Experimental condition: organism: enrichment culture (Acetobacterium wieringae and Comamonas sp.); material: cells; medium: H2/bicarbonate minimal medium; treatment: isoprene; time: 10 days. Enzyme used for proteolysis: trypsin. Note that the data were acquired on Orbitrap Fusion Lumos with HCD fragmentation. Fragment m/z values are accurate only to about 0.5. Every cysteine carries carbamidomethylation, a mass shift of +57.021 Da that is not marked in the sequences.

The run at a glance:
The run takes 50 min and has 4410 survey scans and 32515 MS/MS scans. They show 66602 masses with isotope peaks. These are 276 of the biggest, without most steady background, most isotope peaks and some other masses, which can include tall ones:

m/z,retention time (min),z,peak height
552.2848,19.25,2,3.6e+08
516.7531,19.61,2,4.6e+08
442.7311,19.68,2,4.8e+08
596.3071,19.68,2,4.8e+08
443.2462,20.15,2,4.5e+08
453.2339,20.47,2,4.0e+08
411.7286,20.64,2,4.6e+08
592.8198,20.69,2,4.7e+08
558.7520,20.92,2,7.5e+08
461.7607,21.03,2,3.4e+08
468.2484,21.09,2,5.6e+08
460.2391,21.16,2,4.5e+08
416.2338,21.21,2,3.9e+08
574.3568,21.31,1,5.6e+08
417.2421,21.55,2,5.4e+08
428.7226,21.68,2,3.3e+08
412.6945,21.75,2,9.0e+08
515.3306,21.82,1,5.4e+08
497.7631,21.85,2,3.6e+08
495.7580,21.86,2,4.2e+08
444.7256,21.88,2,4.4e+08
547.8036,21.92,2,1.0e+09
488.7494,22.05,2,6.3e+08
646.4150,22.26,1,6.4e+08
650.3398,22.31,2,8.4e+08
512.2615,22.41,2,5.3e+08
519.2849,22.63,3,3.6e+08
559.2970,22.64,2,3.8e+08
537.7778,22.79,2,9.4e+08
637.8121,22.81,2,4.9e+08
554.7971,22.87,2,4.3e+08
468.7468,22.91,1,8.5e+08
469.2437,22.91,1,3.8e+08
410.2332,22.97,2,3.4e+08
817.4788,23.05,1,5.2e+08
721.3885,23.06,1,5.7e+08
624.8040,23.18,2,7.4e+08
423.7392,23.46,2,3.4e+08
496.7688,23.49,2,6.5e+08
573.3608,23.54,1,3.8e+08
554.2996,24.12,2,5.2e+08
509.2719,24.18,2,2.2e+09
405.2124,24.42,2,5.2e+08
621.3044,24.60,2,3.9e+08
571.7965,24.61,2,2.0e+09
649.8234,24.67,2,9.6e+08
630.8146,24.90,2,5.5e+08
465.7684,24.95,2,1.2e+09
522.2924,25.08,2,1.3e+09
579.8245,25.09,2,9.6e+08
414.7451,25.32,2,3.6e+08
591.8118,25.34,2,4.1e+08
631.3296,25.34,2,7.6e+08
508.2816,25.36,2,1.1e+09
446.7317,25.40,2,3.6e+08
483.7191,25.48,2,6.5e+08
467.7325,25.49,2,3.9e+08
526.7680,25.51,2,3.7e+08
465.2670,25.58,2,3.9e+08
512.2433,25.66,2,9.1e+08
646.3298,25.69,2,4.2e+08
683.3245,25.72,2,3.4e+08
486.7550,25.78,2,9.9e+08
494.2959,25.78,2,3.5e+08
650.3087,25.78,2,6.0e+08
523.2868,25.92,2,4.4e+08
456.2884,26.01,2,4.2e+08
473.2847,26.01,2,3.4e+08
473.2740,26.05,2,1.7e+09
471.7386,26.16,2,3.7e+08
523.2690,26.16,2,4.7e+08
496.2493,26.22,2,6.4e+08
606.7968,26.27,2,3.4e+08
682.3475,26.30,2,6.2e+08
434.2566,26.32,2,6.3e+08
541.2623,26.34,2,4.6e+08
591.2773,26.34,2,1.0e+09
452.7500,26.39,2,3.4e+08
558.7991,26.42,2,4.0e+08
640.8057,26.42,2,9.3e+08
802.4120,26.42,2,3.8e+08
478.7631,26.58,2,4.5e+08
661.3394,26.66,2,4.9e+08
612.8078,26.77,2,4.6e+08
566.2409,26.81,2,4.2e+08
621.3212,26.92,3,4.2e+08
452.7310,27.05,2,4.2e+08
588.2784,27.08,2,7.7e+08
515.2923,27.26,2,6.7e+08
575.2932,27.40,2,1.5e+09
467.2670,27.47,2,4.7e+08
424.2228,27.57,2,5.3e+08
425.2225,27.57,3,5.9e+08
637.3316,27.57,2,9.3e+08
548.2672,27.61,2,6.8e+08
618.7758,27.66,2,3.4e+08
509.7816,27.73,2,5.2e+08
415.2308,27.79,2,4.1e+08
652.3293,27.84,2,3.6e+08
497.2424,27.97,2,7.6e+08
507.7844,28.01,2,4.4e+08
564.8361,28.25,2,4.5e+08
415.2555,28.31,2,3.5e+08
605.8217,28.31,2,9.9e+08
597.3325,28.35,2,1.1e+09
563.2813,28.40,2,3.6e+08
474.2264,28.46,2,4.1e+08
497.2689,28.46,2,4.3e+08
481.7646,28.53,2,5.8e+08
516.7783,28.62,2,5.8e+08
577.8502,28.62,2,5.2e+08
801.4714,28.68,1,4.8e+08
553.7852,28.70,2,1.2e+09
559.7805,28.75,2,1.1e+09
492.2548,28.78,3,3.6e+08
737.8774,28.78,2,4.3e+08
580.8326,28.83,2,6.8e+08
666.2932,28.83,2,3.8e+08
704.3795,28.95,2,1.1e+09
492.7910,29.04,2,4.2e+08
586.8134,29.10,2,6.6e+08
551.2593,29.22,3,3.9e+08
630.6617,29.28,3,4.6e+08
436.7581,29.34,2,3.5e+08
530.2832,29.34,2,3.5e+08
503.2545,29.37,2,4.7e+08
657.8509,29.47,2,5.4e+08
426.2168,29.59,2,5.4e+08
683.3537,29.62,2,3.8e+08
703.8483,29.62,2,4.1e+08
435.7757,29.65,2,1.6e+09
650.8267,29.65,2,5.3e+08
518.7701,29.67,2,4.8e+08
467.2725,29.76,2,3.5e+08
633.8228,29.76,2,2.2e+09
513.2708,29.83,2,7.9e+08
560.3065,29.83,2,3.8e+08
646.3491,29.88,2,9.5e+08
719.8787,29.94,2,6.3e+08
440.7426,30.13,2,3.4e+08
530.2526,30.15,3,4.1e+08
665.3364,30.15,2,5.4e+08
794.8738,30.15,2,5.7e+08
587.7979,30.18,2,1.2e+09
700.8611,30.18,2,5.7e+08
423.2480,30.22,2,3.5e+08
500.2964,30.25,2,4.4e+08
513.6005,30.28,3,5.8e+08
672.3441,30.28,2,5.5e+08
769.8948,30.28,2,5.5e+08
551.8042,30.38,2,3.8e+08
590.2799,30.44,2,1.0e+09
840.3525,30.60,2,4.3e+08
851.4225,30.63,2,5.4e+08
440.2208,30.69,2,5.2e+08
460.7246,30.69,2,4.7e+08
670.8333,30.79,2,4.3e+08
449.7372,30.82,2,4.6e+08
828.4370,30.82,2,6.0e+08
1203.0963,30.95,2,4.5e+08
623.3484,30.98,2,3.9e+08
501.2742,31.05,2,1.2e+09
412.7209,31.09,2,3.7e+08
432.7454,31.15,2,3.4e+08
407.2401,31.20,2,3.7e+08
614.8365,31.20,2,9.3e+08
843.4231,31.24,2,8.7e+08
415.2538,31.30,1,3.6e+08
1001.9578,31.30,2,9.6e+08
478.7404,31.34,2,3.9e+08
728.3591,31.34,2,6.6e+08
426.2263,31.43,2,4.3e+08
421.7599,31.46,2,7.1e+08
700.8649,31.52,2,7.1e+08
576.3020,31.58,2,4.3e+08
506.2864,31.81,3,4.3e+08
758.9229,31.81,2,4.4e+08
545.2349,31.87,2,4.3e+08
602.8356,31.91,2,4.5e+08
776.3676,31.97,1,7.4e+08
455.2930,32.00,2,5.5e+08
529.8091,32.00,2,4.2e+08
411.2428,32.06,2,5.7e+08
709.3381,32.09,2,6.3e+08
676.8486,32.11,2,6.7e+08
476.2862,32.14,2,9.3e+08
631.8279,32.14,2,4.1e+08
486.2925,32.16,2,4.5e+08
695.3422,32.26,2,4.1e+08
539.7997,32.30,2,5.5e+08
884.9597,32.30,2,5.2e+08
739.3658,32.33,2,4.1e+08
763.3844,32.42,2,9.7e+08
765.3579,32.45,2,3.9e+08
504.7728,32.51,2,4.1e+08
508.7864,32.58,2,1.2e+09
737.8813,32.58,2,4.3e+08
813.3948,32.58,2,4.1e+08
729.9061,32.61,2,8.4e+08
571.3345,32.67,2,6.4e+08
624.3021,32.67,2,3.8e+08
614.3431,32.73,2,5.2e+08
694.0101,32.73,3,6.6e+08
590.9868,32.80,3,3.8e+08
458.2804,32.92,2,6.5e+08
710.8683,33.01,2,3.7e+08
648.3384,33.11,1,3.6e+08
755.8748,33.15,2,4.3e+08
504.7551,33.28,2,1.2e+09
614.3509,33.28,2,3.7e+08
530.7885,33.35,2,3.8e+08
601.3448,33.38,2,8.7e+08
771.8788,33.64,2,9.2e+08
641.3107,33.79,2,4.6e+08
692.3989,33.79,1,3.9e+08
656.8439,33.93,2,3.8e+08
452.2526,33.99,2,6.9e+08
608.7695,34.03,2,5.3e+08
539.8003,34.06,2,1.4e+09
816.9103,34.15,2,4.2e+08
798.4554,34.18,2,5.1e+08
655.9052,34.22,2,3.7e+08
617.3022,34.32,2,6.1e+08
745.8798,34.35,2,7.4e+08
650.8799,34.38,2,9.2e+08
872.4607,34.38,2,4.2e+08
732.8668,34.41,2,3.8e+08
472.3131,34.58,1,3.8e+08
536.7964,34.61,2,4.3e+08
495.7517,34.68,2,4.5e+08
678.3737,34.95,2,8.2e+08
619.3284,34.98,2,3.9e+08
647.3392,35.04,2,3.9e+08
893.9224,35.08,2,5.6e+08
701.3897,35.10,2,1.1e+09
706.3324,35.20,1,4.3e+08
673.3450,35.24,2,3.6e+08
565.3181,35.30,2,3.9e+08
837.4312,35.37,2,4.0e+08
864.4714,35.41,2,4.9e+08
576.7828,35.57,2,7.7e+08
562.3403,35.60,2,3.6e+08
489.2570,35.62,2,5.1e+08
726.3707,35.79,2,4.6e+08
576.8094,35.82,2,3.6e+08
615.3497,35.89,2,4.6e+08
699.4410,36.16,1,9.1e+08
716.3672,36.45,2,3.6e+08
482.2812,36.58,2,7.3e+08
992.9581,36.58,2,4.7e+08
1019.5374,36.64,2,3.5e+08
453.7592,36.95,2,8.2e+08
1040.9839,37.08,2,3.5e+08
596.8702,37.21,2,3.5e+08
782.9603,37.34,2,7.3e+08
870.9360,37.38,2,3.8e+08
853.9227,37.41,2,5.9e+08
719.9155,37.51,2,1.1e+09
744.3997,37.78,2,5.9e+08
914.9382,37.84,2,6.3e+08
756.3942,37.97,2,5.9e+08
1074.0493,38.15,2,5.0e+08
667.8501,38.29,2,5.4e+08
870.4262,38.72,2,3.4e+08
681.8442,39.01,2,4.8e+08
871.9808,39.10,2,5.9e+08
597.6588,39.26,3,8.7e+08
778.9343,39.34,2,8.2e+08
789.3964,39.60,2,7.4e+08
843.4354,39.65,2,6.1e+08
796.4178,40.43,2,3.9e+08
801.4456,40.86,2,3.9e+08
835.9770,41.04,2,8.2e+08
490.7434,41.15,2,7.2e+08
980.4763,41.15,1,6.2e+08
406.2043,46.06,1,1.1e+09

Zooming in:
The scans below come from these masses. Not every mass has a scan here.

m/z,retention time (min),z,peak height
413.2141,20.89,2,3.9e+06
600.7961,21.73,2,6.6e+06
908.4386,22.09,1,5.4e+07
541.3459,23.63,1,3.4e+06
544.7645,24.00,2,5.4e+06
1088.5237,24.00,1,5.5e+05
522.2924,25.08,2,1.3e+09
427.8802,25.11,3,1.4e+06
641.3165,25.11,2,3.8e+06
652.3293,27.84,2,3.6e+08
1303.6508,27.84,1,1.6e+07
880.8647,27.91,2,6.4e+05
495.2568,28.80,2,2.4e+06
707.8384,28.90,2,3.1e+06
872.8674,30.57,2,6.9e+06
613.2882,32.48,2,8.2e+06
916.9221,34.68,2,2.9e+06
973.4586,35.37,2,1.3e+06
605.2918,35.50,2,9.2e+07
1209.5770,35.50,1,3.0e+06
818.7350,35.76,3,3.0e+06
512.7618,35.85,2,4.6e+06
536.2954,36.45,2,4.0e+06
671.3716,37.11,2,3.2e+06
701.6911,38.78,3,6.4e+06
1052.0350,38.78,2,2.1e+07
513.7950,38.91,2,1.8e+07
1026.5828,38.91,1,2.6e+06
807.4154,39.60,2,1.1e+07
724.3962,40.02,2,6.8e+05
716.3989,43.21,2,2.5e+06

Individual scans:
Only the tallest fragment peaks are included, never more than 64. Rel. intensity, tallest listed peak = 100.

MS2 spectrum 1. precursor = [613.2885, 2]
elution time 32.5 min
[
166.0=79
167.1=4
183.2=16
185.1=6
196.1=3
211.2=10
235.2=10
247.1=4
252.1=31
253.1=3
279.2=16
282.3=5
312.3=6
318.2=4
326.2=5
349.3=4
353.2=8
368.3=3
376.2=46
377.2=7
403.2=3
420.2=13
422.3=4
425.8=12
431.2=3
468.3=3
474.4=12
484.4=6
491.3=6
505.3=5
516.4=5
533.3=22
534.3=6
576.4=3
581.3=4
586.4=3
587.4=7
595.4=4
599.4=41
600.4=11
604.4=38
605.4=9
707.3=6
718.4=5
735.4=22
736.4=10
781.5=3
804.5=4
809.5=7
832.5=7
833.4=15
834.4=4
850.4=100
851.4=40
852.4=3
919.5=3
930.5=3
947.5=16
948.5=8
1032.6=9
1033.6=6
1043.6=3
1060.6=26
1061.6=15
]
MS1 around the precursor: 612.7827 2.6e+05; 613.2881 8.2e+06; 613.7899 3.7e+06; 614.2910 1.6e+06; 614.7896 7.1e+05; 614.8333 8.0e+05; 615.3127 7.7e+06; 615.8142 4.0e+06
Assignments:
166.0	y1
279.2	y2
376.2	y3
491.3	y4
252.1	b2
349.3	b3
420.2	b4
533.3	b5
735.4	b7
850.4	b8
425.8	b8^2
947.5	b9
474.4	b9^2
1060.6	b10
235.2	b2-NH3
403.2	b4-NH3
516.4	b5-NH3
586.4	b6-H2O
587.4	b6-NH3
718.4	b7-NH3
832.5	b8-H2O
833.4	b8-NH3
930.5	b9-NH3
1043.6	b10-NH3
505.3	a5
919.5	a9
1032.6	a10
377.2	y3 M+1
534.3	b5 M+1
736.4	b7 M+1
834.4	b8-NH3 M+1
851.4	b8 M+1
948.5	b9 M+1
1061.6	b10 M+1
Proposed sequence: NHPALAMDPIM[Oxidation] (99%)

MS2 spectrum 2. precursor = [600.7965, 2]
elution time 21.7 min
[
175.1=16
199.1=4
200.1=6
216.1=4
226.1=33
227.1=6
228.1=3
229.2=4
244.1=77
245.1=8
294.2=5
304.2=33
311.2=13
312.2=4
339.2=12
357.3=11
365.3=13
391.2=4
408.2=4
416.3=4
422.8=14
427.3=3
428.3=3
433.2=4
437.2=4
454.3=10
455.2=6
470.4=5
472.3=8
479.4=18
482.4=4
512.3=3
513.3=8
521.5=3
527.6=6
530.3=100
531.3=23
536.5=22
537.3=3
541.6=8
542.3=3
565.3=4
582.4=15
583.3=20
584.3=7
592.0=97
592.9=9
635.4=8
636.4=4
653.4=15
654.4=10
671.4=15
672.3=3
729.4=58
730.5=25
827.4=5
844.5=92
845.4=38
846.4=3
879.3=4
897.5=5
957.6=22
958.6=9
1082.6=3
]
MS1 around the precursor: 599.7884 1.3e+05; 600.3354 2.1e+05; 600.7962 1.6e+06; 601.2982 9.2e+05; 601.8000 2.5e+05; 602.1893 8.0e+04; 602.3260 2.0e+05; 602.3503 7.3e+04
Assignments:
175.1	y1
304.2	y2
433.2	y3
530.3	y4
729.4	y6
365.3	y6^2
844.5	y7
422.8	y7^2
957.6	y8
479.4	y8^2
536.5	y9^2
244.1	b2
357.3	b3
472.3	b4
671.4	b6
897.5	b8
416.3	y3-NH3
512.3	y4-H2O
513.3	y4-NH3
827.4	y7-NH3
226.1	b2-H2O
339.2	b3-H2O
454.3	b4-H2O
582.4	b5-H2O
653.4	b6-H2O
216.1	a2
583.3	b5-NH3 or y5-H2O
592.0	parent-H2O^2
531.3	y4 M+1
672.3	b6 M+1
730.5	y6 M+1
845.4	y7 M+1
958.6	y8 M+1
Proposed sequence: ENIDKAPEER (99%)

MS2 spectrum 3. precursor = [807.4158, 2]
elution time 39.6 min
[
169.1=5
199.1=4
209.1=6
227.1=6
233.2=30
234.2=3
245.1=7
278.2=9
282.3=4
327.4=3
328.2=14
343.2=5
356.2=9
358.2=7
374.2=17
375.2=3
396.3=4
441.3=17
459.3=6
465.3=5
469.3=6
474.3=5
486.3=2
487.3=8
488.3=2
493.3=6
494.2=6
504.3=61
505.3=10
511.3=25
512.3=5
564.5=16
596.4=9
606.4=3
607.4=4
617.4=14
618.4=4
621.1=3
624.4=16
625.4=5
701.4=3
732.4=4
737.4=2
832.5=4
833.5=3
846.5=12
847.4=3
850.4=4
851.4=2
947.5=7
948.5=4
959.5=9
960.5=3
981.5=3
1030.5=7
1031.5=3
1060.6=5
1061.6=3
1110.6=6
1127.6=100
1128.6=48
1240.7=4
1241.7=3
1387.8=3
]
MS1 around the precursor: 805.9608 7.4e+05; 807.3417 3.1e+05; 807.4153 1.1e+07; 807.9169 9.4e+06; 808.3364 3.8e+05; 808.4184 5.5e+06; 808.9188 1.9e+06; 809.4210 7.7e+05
Assignments:
278.2	y2
504.3	y4
617.4	y5
732.4	y6
846.5	y7
959.5	y8
1030.5	y9
1127.6	y10
564.5	y10^2
1240.7	y11
1387.8	y12
227.1	b2
374.2	b3
487.3	b4
486.3	y4-H2O
209.1	b2-H2O
356.2	b3-H2O
469.3	b4-H2O
199.1	a2
459.3	a4
375.2	b3 M+1
488.3	b4 M+1
505.3	y4 M+1
618.4	y5 M+1
847.4	y7 M+1
960.5	y8 M+1
1031.5	y9 M+1
1128.6	y10 M+1
1241.7	y11 M+1
Proposed sequence: EPFIPAINDIPEMK (99%)

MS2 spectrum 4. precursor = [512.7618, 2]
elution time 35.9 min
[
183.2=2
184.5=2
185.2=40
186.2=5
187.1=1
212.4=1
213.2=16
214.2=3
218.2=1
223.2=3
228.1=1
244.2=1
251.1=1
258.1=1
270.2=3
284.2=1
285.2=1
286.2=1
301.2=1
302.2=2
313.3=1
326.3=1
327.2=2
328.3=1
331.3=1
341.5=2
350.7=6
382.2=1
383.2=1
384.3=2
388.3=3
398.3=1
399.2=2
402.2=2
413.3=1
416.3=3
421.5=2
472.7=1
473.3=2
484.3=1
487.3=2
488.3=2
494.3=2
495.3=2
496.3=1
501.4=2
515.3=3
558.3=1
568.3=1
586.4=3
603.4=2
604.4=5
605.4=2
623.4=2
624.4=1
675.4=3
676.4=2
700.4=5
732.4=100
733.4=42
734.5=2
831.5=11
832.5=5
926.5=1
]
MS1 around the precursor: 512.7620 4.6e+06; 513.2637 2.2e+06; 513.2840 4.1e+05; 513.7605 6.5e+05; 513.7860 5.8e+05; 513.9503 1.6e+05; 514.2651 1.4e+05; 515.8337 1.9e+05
Assignments: none
Proposed sequence: unknown

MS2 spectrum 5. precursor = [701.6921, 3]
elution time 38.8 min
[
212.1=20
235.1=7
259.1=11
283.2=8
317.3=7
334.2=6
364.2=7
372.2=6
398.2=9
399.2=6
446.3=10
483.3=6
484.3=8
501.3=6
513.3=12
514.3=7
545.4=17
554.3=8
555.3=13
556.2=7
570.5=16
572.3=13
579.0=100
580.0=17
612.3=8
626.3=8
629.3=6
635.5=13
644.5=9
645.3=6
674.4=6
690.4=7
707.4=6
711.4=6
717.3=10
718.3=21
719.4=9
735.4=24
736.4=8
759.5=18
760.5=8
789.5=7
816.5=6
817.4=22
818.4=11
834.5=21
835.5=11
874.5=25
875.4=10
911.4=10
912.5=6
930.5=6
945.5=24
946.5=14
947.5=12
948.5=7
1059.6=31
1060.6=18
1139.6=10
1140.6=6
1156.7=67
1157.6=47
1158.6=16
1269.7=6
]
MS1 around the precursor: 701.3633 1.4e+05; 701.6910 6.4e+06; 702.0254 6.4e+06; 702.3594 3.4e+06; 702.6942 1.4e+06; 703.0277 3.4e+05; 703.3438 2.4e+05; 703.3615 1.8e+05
Assignments:
317.3	y3
446.3	y4
545.4	y5
644.5	y6
759.5	y7
874.5	y8
945.5	y9
1059.6	y10
1156.7	y11
579.0	y11^2
1269.7	y12
635.5	y12^2
259.1	b3
372.2	b4
501.3	b5
572.3	b6
735.4	b7
834.5	b8
1139.6	y11-NH3
483.3	b5-H2O
484.3	b5-NH3
554.3	b6-H2O
555.3	b6-NH3
717.3	b7-H2O
718.3	b7-NH3
816.5	b8-H2O
817.4	b8-NH3
930.5	b9-NH3
707.4	a7
719.4	b7-NH3 M+1
736.4	b7 M+1
760.5	y7 M+1
818.4	b8-NH3 M+1
835.5	b8 M+1
875.4	y8 M+1
946.5	y9 M+1
1060.6	y10 M+1
1157.6	y11 M+1
Proposed sequence: SGNLEAYVLPNADDVVEAVK (99%)

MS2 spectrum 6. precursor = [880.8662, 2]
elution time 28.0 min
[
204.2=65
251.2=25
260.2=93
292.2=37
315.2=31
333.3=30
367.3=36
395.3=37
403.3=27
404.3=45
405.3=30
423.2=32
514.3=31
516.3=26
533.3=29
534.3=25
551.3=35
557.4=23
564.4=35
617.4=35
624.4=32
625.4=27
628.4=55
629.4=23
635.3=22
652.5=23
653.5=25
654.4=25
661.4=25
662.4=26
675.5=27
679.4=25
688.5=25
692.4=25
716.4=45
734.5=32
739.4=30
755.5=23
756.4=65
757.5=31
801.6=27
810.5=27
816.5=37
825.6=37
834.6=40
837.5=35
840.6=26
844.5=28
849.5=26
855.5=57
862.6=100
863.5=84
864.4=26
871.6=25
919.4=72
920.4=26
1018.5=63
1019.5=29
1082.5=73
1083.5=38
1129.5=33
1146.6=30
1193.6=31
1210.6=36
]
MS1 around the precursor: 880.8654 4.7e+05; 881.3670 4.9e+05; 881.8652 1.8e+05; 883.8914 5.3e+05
Assignments:
204.2	y2
367.3	y3
514.3	y4
628.4	y5
756.4	y6
919.4	y7
1082.5	y8
1210.6	y9
837.5	y13^2
260.2	b3
423.2	b4
551.3	b5
679.4	b6
533.3	b5-H2O
661.4	b6-H2O
662.4	b6-NH3
395.3	a4
629.4	y5 M+1
757.5	y6 M+1
920.4	y7 M+1
1083.5	y8 M+1
Proposed sequence: SGDYQQYYQNM[Oxidation]YGK (99%)

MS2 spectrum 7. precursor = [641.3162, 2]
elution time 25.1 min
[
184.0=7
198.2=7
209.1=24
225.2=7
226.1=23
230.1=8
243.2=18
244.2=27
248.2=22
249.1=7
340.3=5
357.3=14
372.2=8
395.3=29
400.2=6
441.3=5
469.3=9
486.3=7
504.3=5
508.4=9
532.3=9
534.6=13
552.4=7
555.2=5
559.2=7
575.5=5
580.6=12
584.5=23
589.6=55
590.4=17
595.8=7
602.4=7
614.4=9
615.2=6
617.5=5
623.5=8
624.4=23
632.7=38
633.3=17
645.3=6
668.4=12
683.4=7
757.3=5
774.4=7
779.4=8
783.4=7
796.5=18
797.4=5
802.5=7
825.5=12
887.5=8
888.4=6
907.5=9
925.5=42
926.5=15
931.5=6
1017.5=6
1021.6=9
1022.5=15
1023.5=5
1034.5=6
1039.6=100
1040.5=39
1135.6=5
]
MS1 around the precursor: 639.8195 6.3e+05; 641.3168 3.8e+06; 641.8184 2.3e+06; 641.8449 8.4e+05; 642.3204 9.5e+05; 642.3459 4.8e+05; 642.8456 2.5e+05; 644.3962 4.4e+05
Assignments:
248.2	y2
395.3	y3
508.4	y4
668.4	y5
796.5	y6
925.5	y7
1039.6	y8
584.5	y9^2
243.2	b2
357.3	b3
486.3	b4
614.4	b5
774.4	b6
887.5	b7
1034.5	b8
1135.6	b9
779.4	y6-NH3
907.5	y7-H2O
1021.6	y8-H2O
1022.5	y8-NH3
225.2	b2-H2O
226.1	b2-NH3
340.3	b3-NH3
469.3	b4-NH3
757.3	b6-NH3
1017.5	b8-NH3
632.7	parent-H2O^2
797.4	y6 M+1
926.5	y7 M+1
1023.5	y8-NH3 M+1
1040.5	y8 M+1
Proposed sequence: NKNEQCIFTK (99%)

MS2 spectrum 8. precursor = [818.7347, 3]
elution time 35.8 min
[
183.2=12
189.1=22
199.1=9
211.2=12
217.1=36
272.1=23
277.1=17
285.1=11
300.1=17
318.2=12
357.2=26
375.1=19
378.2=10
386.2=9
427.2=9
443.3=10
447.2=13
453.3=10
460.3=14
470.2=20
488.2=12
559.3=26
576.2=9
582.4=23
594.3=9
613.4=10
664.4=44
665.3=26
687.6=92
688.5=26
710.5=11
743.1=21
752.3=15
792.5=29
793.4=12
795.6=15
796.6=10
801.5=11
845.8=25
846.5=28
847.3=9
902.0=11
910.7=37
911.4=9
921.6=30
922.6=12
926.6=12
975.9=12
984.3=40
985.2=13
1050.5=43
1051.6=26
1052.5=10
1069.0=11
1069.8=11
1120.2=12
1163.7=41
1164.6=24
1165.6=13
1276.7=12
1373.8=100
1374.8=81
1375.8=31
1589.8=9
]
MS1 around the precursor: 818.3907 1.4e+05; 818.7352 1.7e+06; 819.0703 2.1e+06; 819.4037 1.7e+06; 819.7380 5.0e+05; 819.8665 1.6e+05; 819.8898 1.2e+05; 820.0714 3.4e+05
Assignments:
664.4	y6
792.5	y7
921.6	y8
1050.5	y9
1163.7	y10
582.4	y10^2
1276.7	y11
1373.8	y12
687.6	y12^2
752.3	y13^2
1589.8	y14
795.6	y14^2
845.8	y15^2
910.7	y16^2
984.3	y17^2
1069.0	y19^2
217.1	b2
318.2	b3
375.1	b4
488.2	b5
743.1	y13-H2O^2
199.1	b2-H2O
300.1	b3-H2O
357.2	b4-H2O
470.2	b5-H2O
189.1	a2
460.3	a5
793.4	y7 M+1
922.6	y8 M+1
1051.6	y9 M+1
1164.6	y10 M+1
1374.8	y12 M+1
Proposed sequence: SETGLFETSEPIIEEKPFGSEK (99%)

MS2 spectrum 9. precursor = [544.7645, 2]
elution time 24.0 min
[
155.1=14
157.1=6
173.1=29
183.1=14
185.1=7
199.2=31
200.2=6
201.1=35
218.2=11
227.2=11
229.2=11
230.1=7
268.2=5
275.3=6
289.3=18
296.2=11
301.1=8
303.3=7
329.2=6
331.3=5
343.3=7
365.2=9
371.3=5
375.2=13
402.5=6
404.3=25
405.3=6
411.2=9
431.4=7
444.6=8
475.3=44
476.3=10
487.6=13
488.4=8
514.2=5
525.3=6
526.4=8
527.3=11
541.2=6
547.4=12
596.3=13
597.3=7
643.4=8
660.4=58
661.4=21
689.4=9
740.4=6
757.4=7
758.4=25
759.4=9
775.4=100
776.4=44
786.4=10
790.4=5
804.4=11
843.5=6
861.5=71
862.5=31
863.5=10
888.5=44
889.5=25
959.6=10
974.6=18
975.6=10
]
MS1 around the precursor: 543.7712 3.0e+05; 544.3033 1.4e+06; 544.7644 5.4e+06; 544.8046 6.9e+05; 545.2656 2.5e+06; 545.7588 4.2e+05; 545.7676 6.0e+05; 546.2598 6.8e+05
Assignments:
218.2	y2
289.3	y3
404.3	y4
475.3	y5
660.4	y7
775.4	y8
888.5	y9
959.6	y10
201.1	b2
643.4	y7-NH3
757.4	y8-H2O
758.4	y8-NH3
183.1	b2-H2O
296.2	b3-H2O
411.2	b4-H2O
525.3	b5-H2O
596.3	b6-H2O
173.1	a2
843.5	a9
405.3	y4 M+1
476.3	y5 M+1
661.4	y7 M+1
759.4	y8-NH3 M+1
776.4	y8 M+1
889.5	y9 M+1
Proposed sequence: EALDNAADAAK (99%)

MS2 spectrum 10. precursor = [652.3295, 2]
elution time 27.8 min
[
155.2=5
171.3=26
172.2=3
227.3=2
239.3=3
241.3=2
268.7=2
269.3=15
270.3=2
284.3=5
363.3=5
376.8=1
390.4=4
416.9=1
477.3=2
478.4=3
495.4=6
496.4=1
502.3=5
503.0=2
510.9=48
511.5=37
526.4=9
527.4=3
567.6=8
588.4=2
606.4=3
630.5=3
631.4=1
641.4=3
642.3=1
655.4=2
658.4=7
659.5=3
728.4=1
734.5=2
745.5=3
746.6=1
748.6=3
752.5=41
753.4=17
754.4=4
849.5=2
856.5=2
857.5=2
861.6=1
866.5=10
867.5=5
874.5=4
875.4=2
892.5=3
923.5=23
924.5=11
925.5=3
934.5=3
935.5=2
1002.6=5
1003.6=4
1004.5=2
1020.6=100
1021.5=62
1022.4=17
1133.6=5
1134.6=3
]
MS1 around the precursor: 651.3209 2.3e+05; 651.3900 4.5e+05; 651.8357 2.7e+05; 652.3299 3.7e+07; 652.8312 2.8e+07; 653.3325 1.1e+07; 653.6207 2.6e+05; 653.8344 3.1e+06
Assignments:
526.4	y4
655.4	y5
752.5	y6
866.5	y7
923.5	y8
1020.6	y9
510.9	y9^2
1133.6	y10
567.6	y10^2
171.3	b2
284.3	b3
734.5	y6-H2O
1002.6	y9-H2O
527.4	y4 M+1
753.4	y6 M+1
867.5	y7 M+1
924.5	y8 M+1
1021.5	y9 M+1
1134.6	y10 M+1
Proposed sequence: AVIPGNPEYSEK (99%)

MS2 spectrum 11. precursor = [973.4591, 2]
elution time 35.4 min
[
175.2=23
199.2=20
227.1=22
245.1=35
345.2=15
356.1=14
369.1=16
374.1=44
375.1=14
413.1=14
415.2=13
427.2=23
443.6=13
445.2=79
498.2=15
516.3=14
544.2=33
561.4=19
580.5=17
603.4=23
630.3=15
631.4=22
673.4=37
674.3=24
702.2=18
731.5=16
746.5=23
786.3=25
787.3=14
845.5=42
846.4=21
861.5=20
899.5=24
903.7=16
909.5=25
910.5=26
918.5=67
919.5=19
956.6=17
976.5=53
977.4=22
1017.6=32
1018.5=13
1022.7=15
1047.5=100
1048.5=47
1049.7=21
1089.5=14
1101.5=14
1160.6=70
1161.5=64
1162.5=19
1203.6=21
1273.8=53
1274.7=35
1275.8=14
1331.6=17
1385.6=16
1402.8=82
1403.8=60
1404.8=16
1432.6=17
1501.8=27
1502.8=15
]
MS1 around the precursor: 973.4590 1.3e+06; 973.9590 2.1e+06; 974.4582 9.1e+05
Assignments:
175.2	y1
369.1	y3
516.3	y4
603.4	y5
731.5	y6
845.5	y7
976.5	y8
1047.5	y9
1160.6	y10
1273.8	y11
1402.8	y12
1501.8	y13
245.1	b2
374.1	b3
445.2	b4
544.2	b5
673.4	b6
786.3	b7
899.5	b8
1101.5	b10
498.2	y4-H2O
227.1	b2-H2O
356.1	b3-H2O
427.2	b4-H2O
375.1	b3 M+1
787.3	b7 M+1
846.4	y7 M+1
977.4	y8 M+1
1048.5	y9 M+1
1161.5	y10 M+1
1274.7	y11 M+1
1403.8	y12 M+1
1502.8	y13 M+1
Proposed sequence: DEEAVEIIAMNQSFHGR (99%)

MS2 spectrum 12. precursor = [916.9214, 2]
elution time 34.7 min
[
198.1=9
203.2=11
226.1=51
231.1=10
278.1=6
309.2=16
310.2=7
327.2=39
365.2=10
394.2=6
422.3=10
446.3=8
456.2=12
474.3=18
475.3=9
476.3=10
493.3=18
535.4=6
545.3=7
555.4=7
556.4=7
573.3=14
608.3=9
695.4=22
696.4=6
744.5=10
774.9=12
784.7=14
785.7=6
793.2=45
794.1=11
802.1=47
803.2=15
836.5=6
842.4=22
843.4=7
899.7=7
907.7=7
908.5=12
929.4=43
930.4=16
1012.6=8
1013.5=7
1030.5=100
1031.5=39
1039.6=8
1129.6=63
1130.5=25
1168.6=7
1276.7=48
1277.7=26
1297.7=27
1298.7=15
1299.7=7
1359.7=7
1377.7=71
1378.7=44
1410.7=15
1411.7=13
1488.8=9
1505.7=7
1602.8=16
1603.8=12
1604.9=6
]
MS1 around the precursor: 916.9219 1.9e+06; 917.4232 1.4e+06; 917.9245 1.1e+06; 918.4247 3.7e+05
Assignments:
278.1	y2
365.2	y3
493.3	y4
608.3	y5
695.4	y6
842.4	y7
929.4	y8
1030.5	y9
1129.6	y10
1276.7	y11
1377.7	y12
1505.7	y13
1602.8	y14
802.1	y14^2
231.1	b2
456.2	b4
476.3	y4-NH3
1012.6	y9-H2O
1359.7	y12-H2O
1488.8	y13-NH3
744.5	y13-H2O^2
203.2	a2
696.4	y6 M+1
843.4	y7 M+1
930.4	y8 M+1
1031.5	y9 M+1
1130.5	y10 M+1
1277.7	y11 M+1
1378.7	y12 M+1
1603.8	y14 M+1
Proposed sequence: TEPQTFVTSFSDQSMK (99%)

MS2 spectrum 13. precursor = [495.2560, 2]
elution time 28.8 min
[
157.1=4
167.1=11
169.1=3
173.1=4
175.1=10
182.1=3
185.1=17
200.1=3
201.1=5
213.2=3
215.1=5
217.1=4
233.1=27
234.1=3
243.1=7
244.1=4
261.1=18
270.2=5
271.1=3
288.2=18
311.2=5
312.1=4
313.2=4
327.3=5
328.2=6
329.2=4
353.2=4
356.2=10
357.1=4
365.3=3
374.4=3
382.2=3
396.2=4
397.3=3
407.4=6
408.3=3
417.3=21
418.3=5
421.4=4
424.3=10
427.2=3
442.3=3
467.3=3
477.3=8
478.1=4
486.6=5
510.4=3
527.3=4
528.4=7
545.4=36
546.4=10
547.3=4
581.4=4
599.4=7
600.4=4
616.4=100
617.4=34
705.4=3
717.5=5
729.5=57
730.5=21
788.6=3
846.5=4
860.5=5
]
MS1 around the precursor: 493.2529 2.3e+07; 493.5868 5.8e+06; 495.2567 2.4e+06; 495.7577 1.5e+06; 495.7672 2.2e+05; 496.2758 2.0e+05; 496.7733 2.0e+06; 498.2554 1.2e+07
Assignments:
175.1	y1
288.2	y2
417.3	y3
545.4	y4
616.4	y5
729.5	y6
860.5	y7
261.1	b2
374.4	b3
527.3	y4-H2O
528.4	y4-NH3
599.4	y5-NH3
243.1	b2-H2O
356.2	b3-H2O
427.2	b4-H2O
233.1	a2
418.3	y3 M+1
546.4	y4 M+1
600.4	y5-NH3 M+1
617.4	y5 M+1
730.5	y6 M+1
Proposed sequence: EMIAQEIR (99%)

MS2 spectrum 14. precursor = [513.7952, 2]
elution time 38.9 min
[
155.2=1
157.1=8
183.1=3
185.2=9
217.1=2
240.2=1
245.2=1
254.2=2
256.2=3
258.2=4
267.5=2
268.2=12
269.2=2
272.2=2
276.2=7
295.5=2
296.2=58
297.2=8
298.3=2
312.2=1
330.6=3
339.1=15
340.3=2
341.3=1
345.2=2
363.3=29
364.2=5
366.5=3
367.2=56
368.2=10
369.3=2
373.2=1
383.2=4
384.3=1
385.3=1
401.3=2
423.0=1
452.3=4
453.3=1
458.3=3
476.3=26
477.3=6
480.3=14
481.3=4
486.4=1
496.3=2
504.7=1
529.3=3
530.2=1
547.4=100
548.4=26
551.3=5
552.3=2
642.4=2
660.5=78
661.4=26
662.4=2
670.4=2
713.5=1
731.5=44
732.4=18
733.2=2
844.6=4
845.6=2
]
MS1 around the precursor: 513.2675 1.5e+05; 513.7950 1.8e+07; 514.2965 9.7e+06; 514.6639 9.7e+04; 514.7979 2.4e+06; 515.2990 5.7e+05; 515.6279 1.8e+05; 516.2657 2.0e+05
Assignments:
276.2	y2
363.3	y3
476.3	y4
547.4	y5
660.5	y6
731.5	y7
366.5	y7^2
844.6	y8
183.1	b2
296.2	b3
367.2	b4
480.3	b5
551.3	b6
258.2	y2-H2O
529.3	y5-H2O
268.2	a3
339.1	a4
452.3	a5
364.2	y3 M+1
368.2	b4 M+1
477.3	y4 M+1
481.3	b5 M+1
530.2	y5-H2O M+1
548.4	y5 M+1
552.3	b6 M+1
661.4	y6 M+1
732.4	y7 M+1
845.6	y8 M+1
Proposed sequence: [Gln->pyro-Glu]-QALALALSEK (99%)

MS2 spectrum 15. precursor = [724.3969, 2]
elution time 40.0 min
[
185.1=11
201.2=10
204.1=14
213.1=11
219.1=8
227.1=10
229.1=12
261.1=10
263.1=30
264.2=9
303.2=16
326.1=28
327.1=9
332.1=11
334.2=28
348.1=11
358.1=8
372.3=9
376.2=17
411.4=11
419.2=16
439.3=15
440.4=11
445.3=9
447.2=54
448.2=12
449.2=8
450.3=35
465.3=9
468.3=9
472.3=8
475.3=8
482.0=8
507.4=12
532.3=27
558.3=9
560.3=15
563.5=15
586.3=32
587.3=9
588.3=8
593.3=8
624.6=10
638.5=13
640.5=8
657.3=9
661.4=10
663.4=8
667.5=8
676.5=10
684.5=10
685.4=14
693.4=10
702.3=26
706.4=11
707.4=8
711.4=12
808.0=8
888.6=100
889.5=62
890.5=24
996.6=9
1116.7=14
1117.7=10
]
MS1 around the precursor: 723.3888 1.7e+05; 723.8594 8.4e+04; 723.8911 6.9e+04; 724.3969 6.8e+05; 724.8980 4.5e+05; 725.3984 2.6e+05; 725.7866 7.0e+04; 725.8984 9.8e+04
Assignments:
204.1	y2
303.2	y3
450.3	y4
563.5	y5
676.5	y6
888.6	y8
1116.7	y10
185.1	b2
332.1	b3
447.2	b4
560.3	b5
657.3	b6
419.2	a4
532.3	a5
448.2	b4 M+1
889.5	y8 M+1
1117.7	y10 M+1
Proposed sequence: LAM[Oxidation]DIPDIIFVGK (99%)

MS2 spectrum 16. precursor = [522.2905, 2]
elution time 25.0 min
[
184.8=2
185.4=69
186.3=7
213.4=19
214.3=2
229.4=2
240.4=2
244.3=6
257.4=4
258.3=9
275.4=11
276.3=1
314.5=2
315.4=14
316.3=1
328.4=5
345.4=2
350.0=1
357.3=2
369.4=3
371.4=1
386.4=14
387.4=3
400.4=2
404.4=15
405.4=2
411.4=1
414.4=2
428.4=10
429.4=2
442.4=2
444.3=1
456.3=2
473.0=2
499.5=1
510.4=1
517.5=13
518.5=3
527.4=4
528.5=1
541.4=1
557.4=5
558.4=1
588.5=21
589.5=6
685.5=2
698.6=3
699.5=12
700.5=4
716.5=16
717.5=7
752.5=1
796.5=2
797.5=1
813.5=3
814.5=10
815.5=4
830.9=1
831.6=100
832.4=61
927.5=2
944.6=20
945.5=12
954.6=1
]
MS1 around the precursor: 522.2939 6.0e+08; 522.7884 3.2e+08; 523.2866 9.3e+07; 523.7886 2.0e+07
Assignments:
275.4	y2
404.4	y3
517.5	y4
588.5	y5
716.5	y6
831.6	y7
944.6	y8
473.0	y8^2
213.4	b2
328.4	b3
527.4	b5
257.4	y2-H2O
258.3	y2-NH3
386.4	y3-H2O
698.6	y6-H2O
699.5	y6-NH3
813.5	y7-H2O
814.5	y7-NH3
185.4	a2
428.4	a4
405.4	y3 M+1
518.5	y4 M+1
528.5	b5 M+1
589.5	y5 M+1
700.5	y6-NH3 M+1
717.5	y6 M+1
815.5	y7-NH3 M+1
832.4	y7 M+1
945.5	y8 M+1
Proposed sequence: VIDQAIEQK (99%)

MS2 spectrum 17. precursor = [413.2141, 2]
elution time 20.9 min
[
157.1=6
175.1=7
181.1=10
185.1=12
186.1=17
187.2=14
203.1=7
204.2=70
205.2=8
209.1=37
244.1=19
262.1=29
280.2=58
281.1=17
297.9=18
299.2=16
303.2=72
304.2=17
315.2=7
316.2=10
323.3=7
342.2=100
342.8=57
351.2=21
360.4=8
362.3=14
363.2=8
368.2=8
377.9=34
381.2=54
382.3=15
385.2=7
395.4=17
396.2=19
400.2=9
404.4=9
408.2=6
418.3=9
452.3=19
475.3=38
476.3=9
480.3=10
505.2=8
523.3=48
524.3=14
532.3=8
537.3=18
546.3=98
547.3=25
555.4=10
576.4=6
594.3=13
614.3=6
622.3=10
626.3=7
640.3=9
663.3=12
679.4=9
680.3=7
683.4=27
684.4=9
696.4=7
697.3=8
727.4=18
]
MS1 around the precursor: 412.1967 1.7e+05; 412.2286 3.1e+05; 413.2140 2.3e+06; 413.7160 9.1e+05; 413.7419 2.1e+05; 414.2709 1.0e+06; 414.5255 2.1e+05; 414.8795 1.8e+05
Assignments:
204.2	y2
303.2	y3
418.3	y4
475.3	y5
546.3	y6
683.4	y7
342.2	y7^2
377.9	y8^2
280.2	b3
351.2	b4
408.2	b5
523.3	b6
622.3	b7
679.4	b8
186.1	y2-H2O
400.2	y4-H2O
262.1	b3-H2O
505.2	b6-H2O
323.3	a4
404.4	parent-H2O^2
476.3	y5 M+1
524.3	b6 M+1
547.3	y6 M+1
684.4	y7 M+1
Proposed sequence: AAHAGDVGK (99%)

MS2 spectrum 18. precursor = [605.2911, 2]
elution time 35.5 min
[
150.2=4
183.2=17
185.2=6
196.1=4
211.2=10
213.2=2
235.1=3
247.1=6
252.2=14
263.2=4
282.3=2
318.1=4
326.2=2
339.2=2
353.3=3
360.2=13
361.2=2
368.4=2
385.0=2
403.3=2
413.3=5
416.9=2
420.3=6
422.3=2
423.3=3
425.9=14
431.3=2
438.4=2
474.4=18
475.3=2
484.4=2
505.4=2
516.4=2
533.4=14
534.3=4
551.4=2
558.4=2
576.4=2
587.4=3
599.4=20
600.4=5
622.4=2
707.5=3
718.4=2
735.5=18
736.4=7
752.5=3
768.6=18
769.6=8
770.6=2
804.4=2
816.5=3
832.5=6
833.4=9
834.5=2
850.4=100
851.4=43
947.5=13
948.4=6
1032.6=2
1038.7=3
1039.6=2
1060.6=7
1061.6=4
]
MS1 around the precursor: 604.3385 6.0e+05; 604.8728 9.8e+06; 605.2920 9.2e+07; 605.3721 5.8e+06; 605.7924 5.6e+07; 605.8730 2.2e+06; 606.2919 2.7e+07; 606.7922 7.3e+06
Compared with scan 1, the neutral mass is about 15.99 Da lighter. The peaks in common include scan 1's b4, b5, b7, b8, b8^2, b9, b9^2 and b10. Shifted by that mass: that scan's y1 to 150.2, y2 to 263.2, y3 to 360.2, y4 to 475.3.
Assignments:
150.2	y1
263.2	y2
360.2	y3
475.3	y4
252.2	b2
420.3	b4
533.4	b5
735.5	b7
850.4	b8
425.9	b8^2
947.5	b9
474.4	b9^2
1060.6	b10
235.1	b2-NH3
403.3	b4-NH3
516.4	b5-NH3
587.4	b6-NH3
718.4	b7-NH3
832.5	b8-H2O
833.4	b8-NH3
505.4	a5
707.5	a7
361.2	y3 M+1
534.3	b5 M+1
736.4	b7 M+1
834.5	b8-NH3 M+1
851.4	b8 M+1
948.4	b9 M+1
1061.6	b10 M+1
Proposed sequence: NHPALAMDPIM (99%)

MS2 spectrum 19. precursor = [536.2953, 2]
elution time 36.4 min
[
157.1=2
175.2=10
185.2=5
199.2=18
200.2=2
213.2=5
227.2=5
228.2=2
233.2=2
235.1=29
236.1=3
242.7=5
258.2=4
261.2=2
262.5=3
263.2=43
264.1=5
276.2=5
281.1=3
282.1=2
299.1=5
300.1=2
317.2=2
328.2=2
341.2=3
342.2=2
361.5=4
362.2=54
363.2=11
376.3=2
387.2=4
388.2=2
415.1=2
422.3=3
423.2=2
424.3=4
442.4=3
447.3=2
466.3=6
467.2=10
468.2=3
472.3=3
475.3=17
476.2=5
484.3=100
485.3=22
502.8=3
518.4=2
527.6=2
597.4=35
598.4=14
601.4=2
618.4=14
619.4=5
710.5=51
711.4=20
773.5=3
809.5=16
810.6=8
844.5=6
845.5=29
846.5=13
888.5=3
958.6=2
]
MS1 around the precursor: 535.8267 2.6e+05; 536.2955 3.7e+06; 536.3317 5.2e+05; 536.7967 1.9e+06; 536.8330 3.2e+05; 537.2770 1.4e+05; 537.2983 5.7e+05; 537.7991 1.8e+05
Assignments:
175.2	y1
387.2	y3
484.3	y4
242.7	y4^2
597.4	y5
710.5	y6
809.5	y7
263.2	b2
362.2	b3
475.3	b4
157.1	y1-H2O
466.3	y4-H2O
467.2	y4-NH3
235.1	a2
447.3	a4
363.2	b3 M+1
468.2	y4-NH3 M+1
476.2	b4 M+1
485.3	y4 M+1
598.4	y5 M+1
711.4	y6 M+1
810.6	y7 M+1
Proposed sequence: DFVLIPPDR (99%)

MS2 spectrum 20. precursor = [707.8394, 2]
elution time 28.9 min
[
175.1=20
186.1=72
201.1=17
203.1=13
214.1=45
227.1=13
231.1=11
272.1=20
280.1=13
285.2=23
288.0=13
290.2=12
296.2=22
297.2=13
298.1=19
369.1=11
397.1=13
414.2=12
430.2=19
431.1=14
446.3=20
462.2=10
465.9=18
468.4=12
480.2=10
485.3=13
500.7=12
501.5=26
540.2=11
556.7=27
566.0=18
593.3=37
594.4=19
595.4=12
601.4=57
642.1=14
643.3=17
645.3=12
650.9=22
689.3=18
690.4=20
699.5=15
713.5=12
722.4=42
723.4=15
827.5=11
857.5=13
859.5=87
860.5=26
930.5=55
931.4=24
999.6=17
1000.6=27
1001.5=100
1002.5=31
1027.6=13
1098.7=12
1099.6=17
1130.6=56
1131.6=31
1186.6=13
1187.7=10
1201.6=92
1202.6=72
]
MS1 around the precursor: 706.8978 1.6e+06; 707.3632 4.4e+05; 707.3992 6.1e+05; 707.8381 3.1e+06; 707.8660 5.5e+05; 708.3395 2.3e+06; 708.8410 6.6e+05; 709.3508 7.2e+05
Assignments:
175.1	y1
290.2	y2
446.3	y4
593.3	y5
722.4	y6
859.5	y7
430.2	y7^2
930.5	y8
465.9	y8^2
1001.5	y9
501.5	y9^2
1130.6	y10
566.0	y10^2
1201.6	y11
601.4	y11^2
650.9	y12^2
214.1	b2
285.2	b3
414.2	b4
485.3	b5
468.4	b5-NH3
186.1	a2
594.4	y5 M+1
723.4	y6 M+1
860.5	y7 M+1
931.4	y8 M+1
1002.5	y9 M+1
1131.6	y10 M+1
1202.6	y11 M+1
Proposed sequence: NVAEAAHEFGVDR (99%)

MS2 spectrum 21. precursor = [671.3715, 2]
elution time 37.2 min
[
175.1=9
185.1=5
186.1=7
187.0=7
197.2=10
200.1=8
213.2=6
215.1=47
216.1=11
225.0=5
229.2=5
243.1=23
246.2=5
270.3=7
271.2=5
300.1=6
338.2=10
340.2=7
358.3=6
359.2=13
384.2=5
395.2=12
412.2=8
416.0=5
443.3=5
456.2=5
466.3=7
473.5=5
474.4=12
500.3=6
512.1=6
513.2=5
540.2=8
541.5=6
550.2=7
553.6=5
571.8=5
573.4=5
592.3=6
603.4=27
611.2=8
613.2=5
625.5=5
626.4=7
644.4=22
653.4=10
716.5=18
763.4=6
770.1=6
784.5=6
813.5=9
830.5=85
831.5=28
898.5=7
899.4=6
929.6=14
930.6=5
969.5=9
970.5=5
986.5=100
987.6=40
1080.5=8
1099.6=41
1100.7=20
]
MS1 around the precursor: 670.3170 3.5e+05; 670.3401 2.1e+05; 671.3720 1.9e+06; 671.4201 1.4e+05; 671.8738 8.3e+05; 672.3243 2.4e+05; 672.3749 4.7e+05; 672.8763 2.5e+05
Assignments:
175.1	y1
359.2	y3
474.4	y4
603.4	y5
716.5	y6
830.5	y7
929.6	y8
986.5	y9
1099.6	y10
243.1	b2
626.4	b6
270.3	y2-H2O
813.5	y7-NH3
969.5	y9-NH3
338.2	b3-H2O
395.2	b4-H2O
215.1	a2
831.5	y7 M+1
930.6	y8 M+1
970.5	y9-NH3 M+1
987.6	y9 M+1
1100.7	y10 M+1
Proposed sequence: EIIGVNIEDAIR (99%)

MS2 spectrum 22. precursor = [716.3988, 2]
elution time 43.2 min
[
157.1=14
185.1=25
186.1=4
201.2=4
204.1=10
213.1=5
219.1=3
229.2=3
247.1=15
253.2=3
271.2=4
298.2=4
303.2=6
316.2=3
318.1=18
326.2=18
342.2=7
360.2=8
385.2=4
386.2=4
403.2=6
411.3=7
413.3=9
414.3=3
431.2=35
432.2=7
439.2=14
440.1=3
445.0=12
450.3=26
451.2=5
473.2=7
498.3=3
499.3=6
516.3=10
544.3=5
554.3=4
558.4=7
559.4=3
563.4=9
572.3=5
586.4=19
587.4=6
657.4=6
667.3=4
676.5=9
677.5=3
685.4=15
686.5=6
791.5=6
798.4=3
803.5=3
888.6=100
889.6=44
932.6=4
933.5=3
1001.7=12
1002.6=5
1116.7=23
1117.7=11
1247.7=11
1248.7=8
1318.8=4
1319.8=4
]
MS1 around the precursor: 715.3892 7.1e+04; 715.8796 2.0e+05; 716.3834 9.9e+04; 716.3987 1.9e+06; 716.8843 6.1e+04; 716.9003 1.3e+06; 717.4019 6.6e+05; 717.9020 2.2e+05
Compared with scan 15, the neutral mass is about 16.00 Da lighter. The peaks in common include scan 15's b2, y2, y3, y4, y5, y6, y8 and y10. Moved by the same mass: that scan's b3 to 316.2, b4 to 431.2, b5 to 544.3.
Assignments:
204.1	y2
303.2	y3
450.3	y4
563.4	y5
676.5	y6
791.5	y7
888.6	y8
445.0	y8^2
1001.7	y9
1116.7	y10
1247.7	y11
1318.8	y12
185.1	b2
316.2	b3
431.2	b4
544.3	b5
298.2	b3-H2O
413.3	b4-H2O
157.1	a2
403.2	a4
516.3	a5
414.3	b4-H2O M+1
451.2	y4 M+1
677.5	y6 M+1
889.6	y8 M+1
1002.6	y9 M+1
1117.7	y10 M+1
1248.7	y11 M+1
1319.8	y12 M+1
Proposed sequence: LAMDIPDIIFVGK (99%)

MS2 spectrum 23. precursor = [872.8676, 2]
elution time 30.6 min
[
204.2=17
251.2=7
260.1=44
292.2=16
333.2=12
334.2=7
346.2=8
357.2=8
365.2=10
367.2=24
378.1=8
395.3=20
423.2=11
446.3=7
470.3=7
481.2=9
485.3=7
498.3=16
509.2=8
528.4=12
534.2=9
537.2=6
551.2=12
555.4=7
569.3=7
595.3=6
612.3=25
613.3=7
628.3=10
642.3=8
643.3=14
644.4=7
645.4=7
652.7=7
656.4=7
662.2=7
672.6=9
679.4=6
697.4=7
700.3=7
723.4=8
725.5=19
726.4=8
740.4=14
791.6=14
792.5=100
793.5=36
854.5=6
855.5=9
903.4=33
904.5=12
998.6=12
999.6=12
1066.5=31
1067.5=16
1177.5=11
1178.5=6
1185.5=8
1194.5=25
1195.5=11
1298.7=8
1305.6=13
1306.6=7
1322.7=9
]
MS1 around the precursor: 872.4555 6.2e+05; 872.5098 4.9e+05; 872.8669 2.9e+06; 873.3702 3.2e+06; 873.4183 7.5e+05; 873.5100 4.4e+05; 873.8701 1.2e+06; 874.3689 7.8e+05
Against scan 6, the neutral mass is about 16.00 Da lighter. Recurring here: that scan's b3, b4, b5, b6, y2 and y3. Shifted by that mass: that scan's y4 to 498.3, y5 to 612.3, y6 to 740.4, y7 to 903.4, y8 to 1066.5.
Assignments:
204.2	y2
367.2	y3
498.3	y4
612.3	y5
740.4	y6
903.4	y7
1066.5	y8
1194.5	y9
1322.7	y10
260.1	b3
423.2	b4
551.2	b5
679.4	b6
481.2	y4-NH3
595.3	y5-NH3
723.4	y6-NH3
1177.5	y9-NH3
1305.6	y10-NH3
534.2	b5-NH3
662.2	b6-NH3
395.3	a4
613.3	y5 M+1
904.5	y7 M+1
1067.5	y8 M+1
1178.5	y9-NH3 M+1
1195.5	y9 M+1
1306.6	y10-NH3 M+1
Proposed sequence: SGDYQQYYQNMYGK (99%)

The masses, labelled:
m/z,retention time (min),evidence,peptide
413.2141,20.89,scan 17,AAHAGDVGK
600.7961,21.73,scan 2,ENIDKAPEER
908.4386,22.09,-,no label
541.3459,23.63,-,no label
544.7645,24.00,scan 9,EALDNAADAAK
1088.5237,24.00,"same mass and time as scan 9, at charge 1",EALDNAADAAK
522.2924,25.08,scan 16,VIDQAIEQK
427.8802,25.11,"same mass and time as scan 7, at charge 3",NKNEQCIFTK
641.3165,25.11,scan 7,NKNEQCIFTK
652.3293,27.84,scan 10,AVIPGNPEYSEK
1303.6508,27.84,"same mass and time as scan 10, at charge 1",AVIPGNPEYSEK
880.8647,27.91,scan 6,SGDYQQYYQNM[Oxidation]YGK
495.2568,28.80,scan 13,EMIAQEIR
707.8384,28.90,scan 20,NVAEAAHEFGVDR
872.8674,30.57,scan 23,SGDYQQYYQNMYGK
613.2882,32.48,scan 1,NHPALAMDPIM[Oxidation]
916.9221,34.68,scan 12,TEPQTFVTSFSDQSMK
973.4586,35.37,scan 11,DEEAVEIIAMNQSFHGR
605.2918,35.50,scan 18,NHPALAMDPIM
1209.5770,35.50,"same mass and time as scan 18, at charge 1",NHPALAMDPIM
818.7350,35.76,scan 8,SETGLFETSEPIIEEKPFGSEK
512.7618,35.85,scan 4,no label
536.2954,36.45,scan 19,DFVLIPPDR
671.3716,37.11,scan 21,EIIGVNIEDAIR
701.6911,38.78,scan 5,SGNLEAYVLPNADDVVEAVK
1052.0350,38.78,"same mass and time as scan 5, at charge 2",SGNLEAYVLPNADDVVEAVK
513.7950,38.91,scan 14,[Gln->pyro-Glu]-QALALALSEK
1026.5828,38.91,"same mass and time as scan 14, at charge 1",[Gln->pyro-Glu]-QALALALSEK
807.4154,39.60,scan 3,EPFIPAINDIPEMK
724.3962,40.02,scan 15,LAM[Oxidation]DIPDIIFVGK
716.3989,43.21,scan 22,LAMDIPDIIFVGK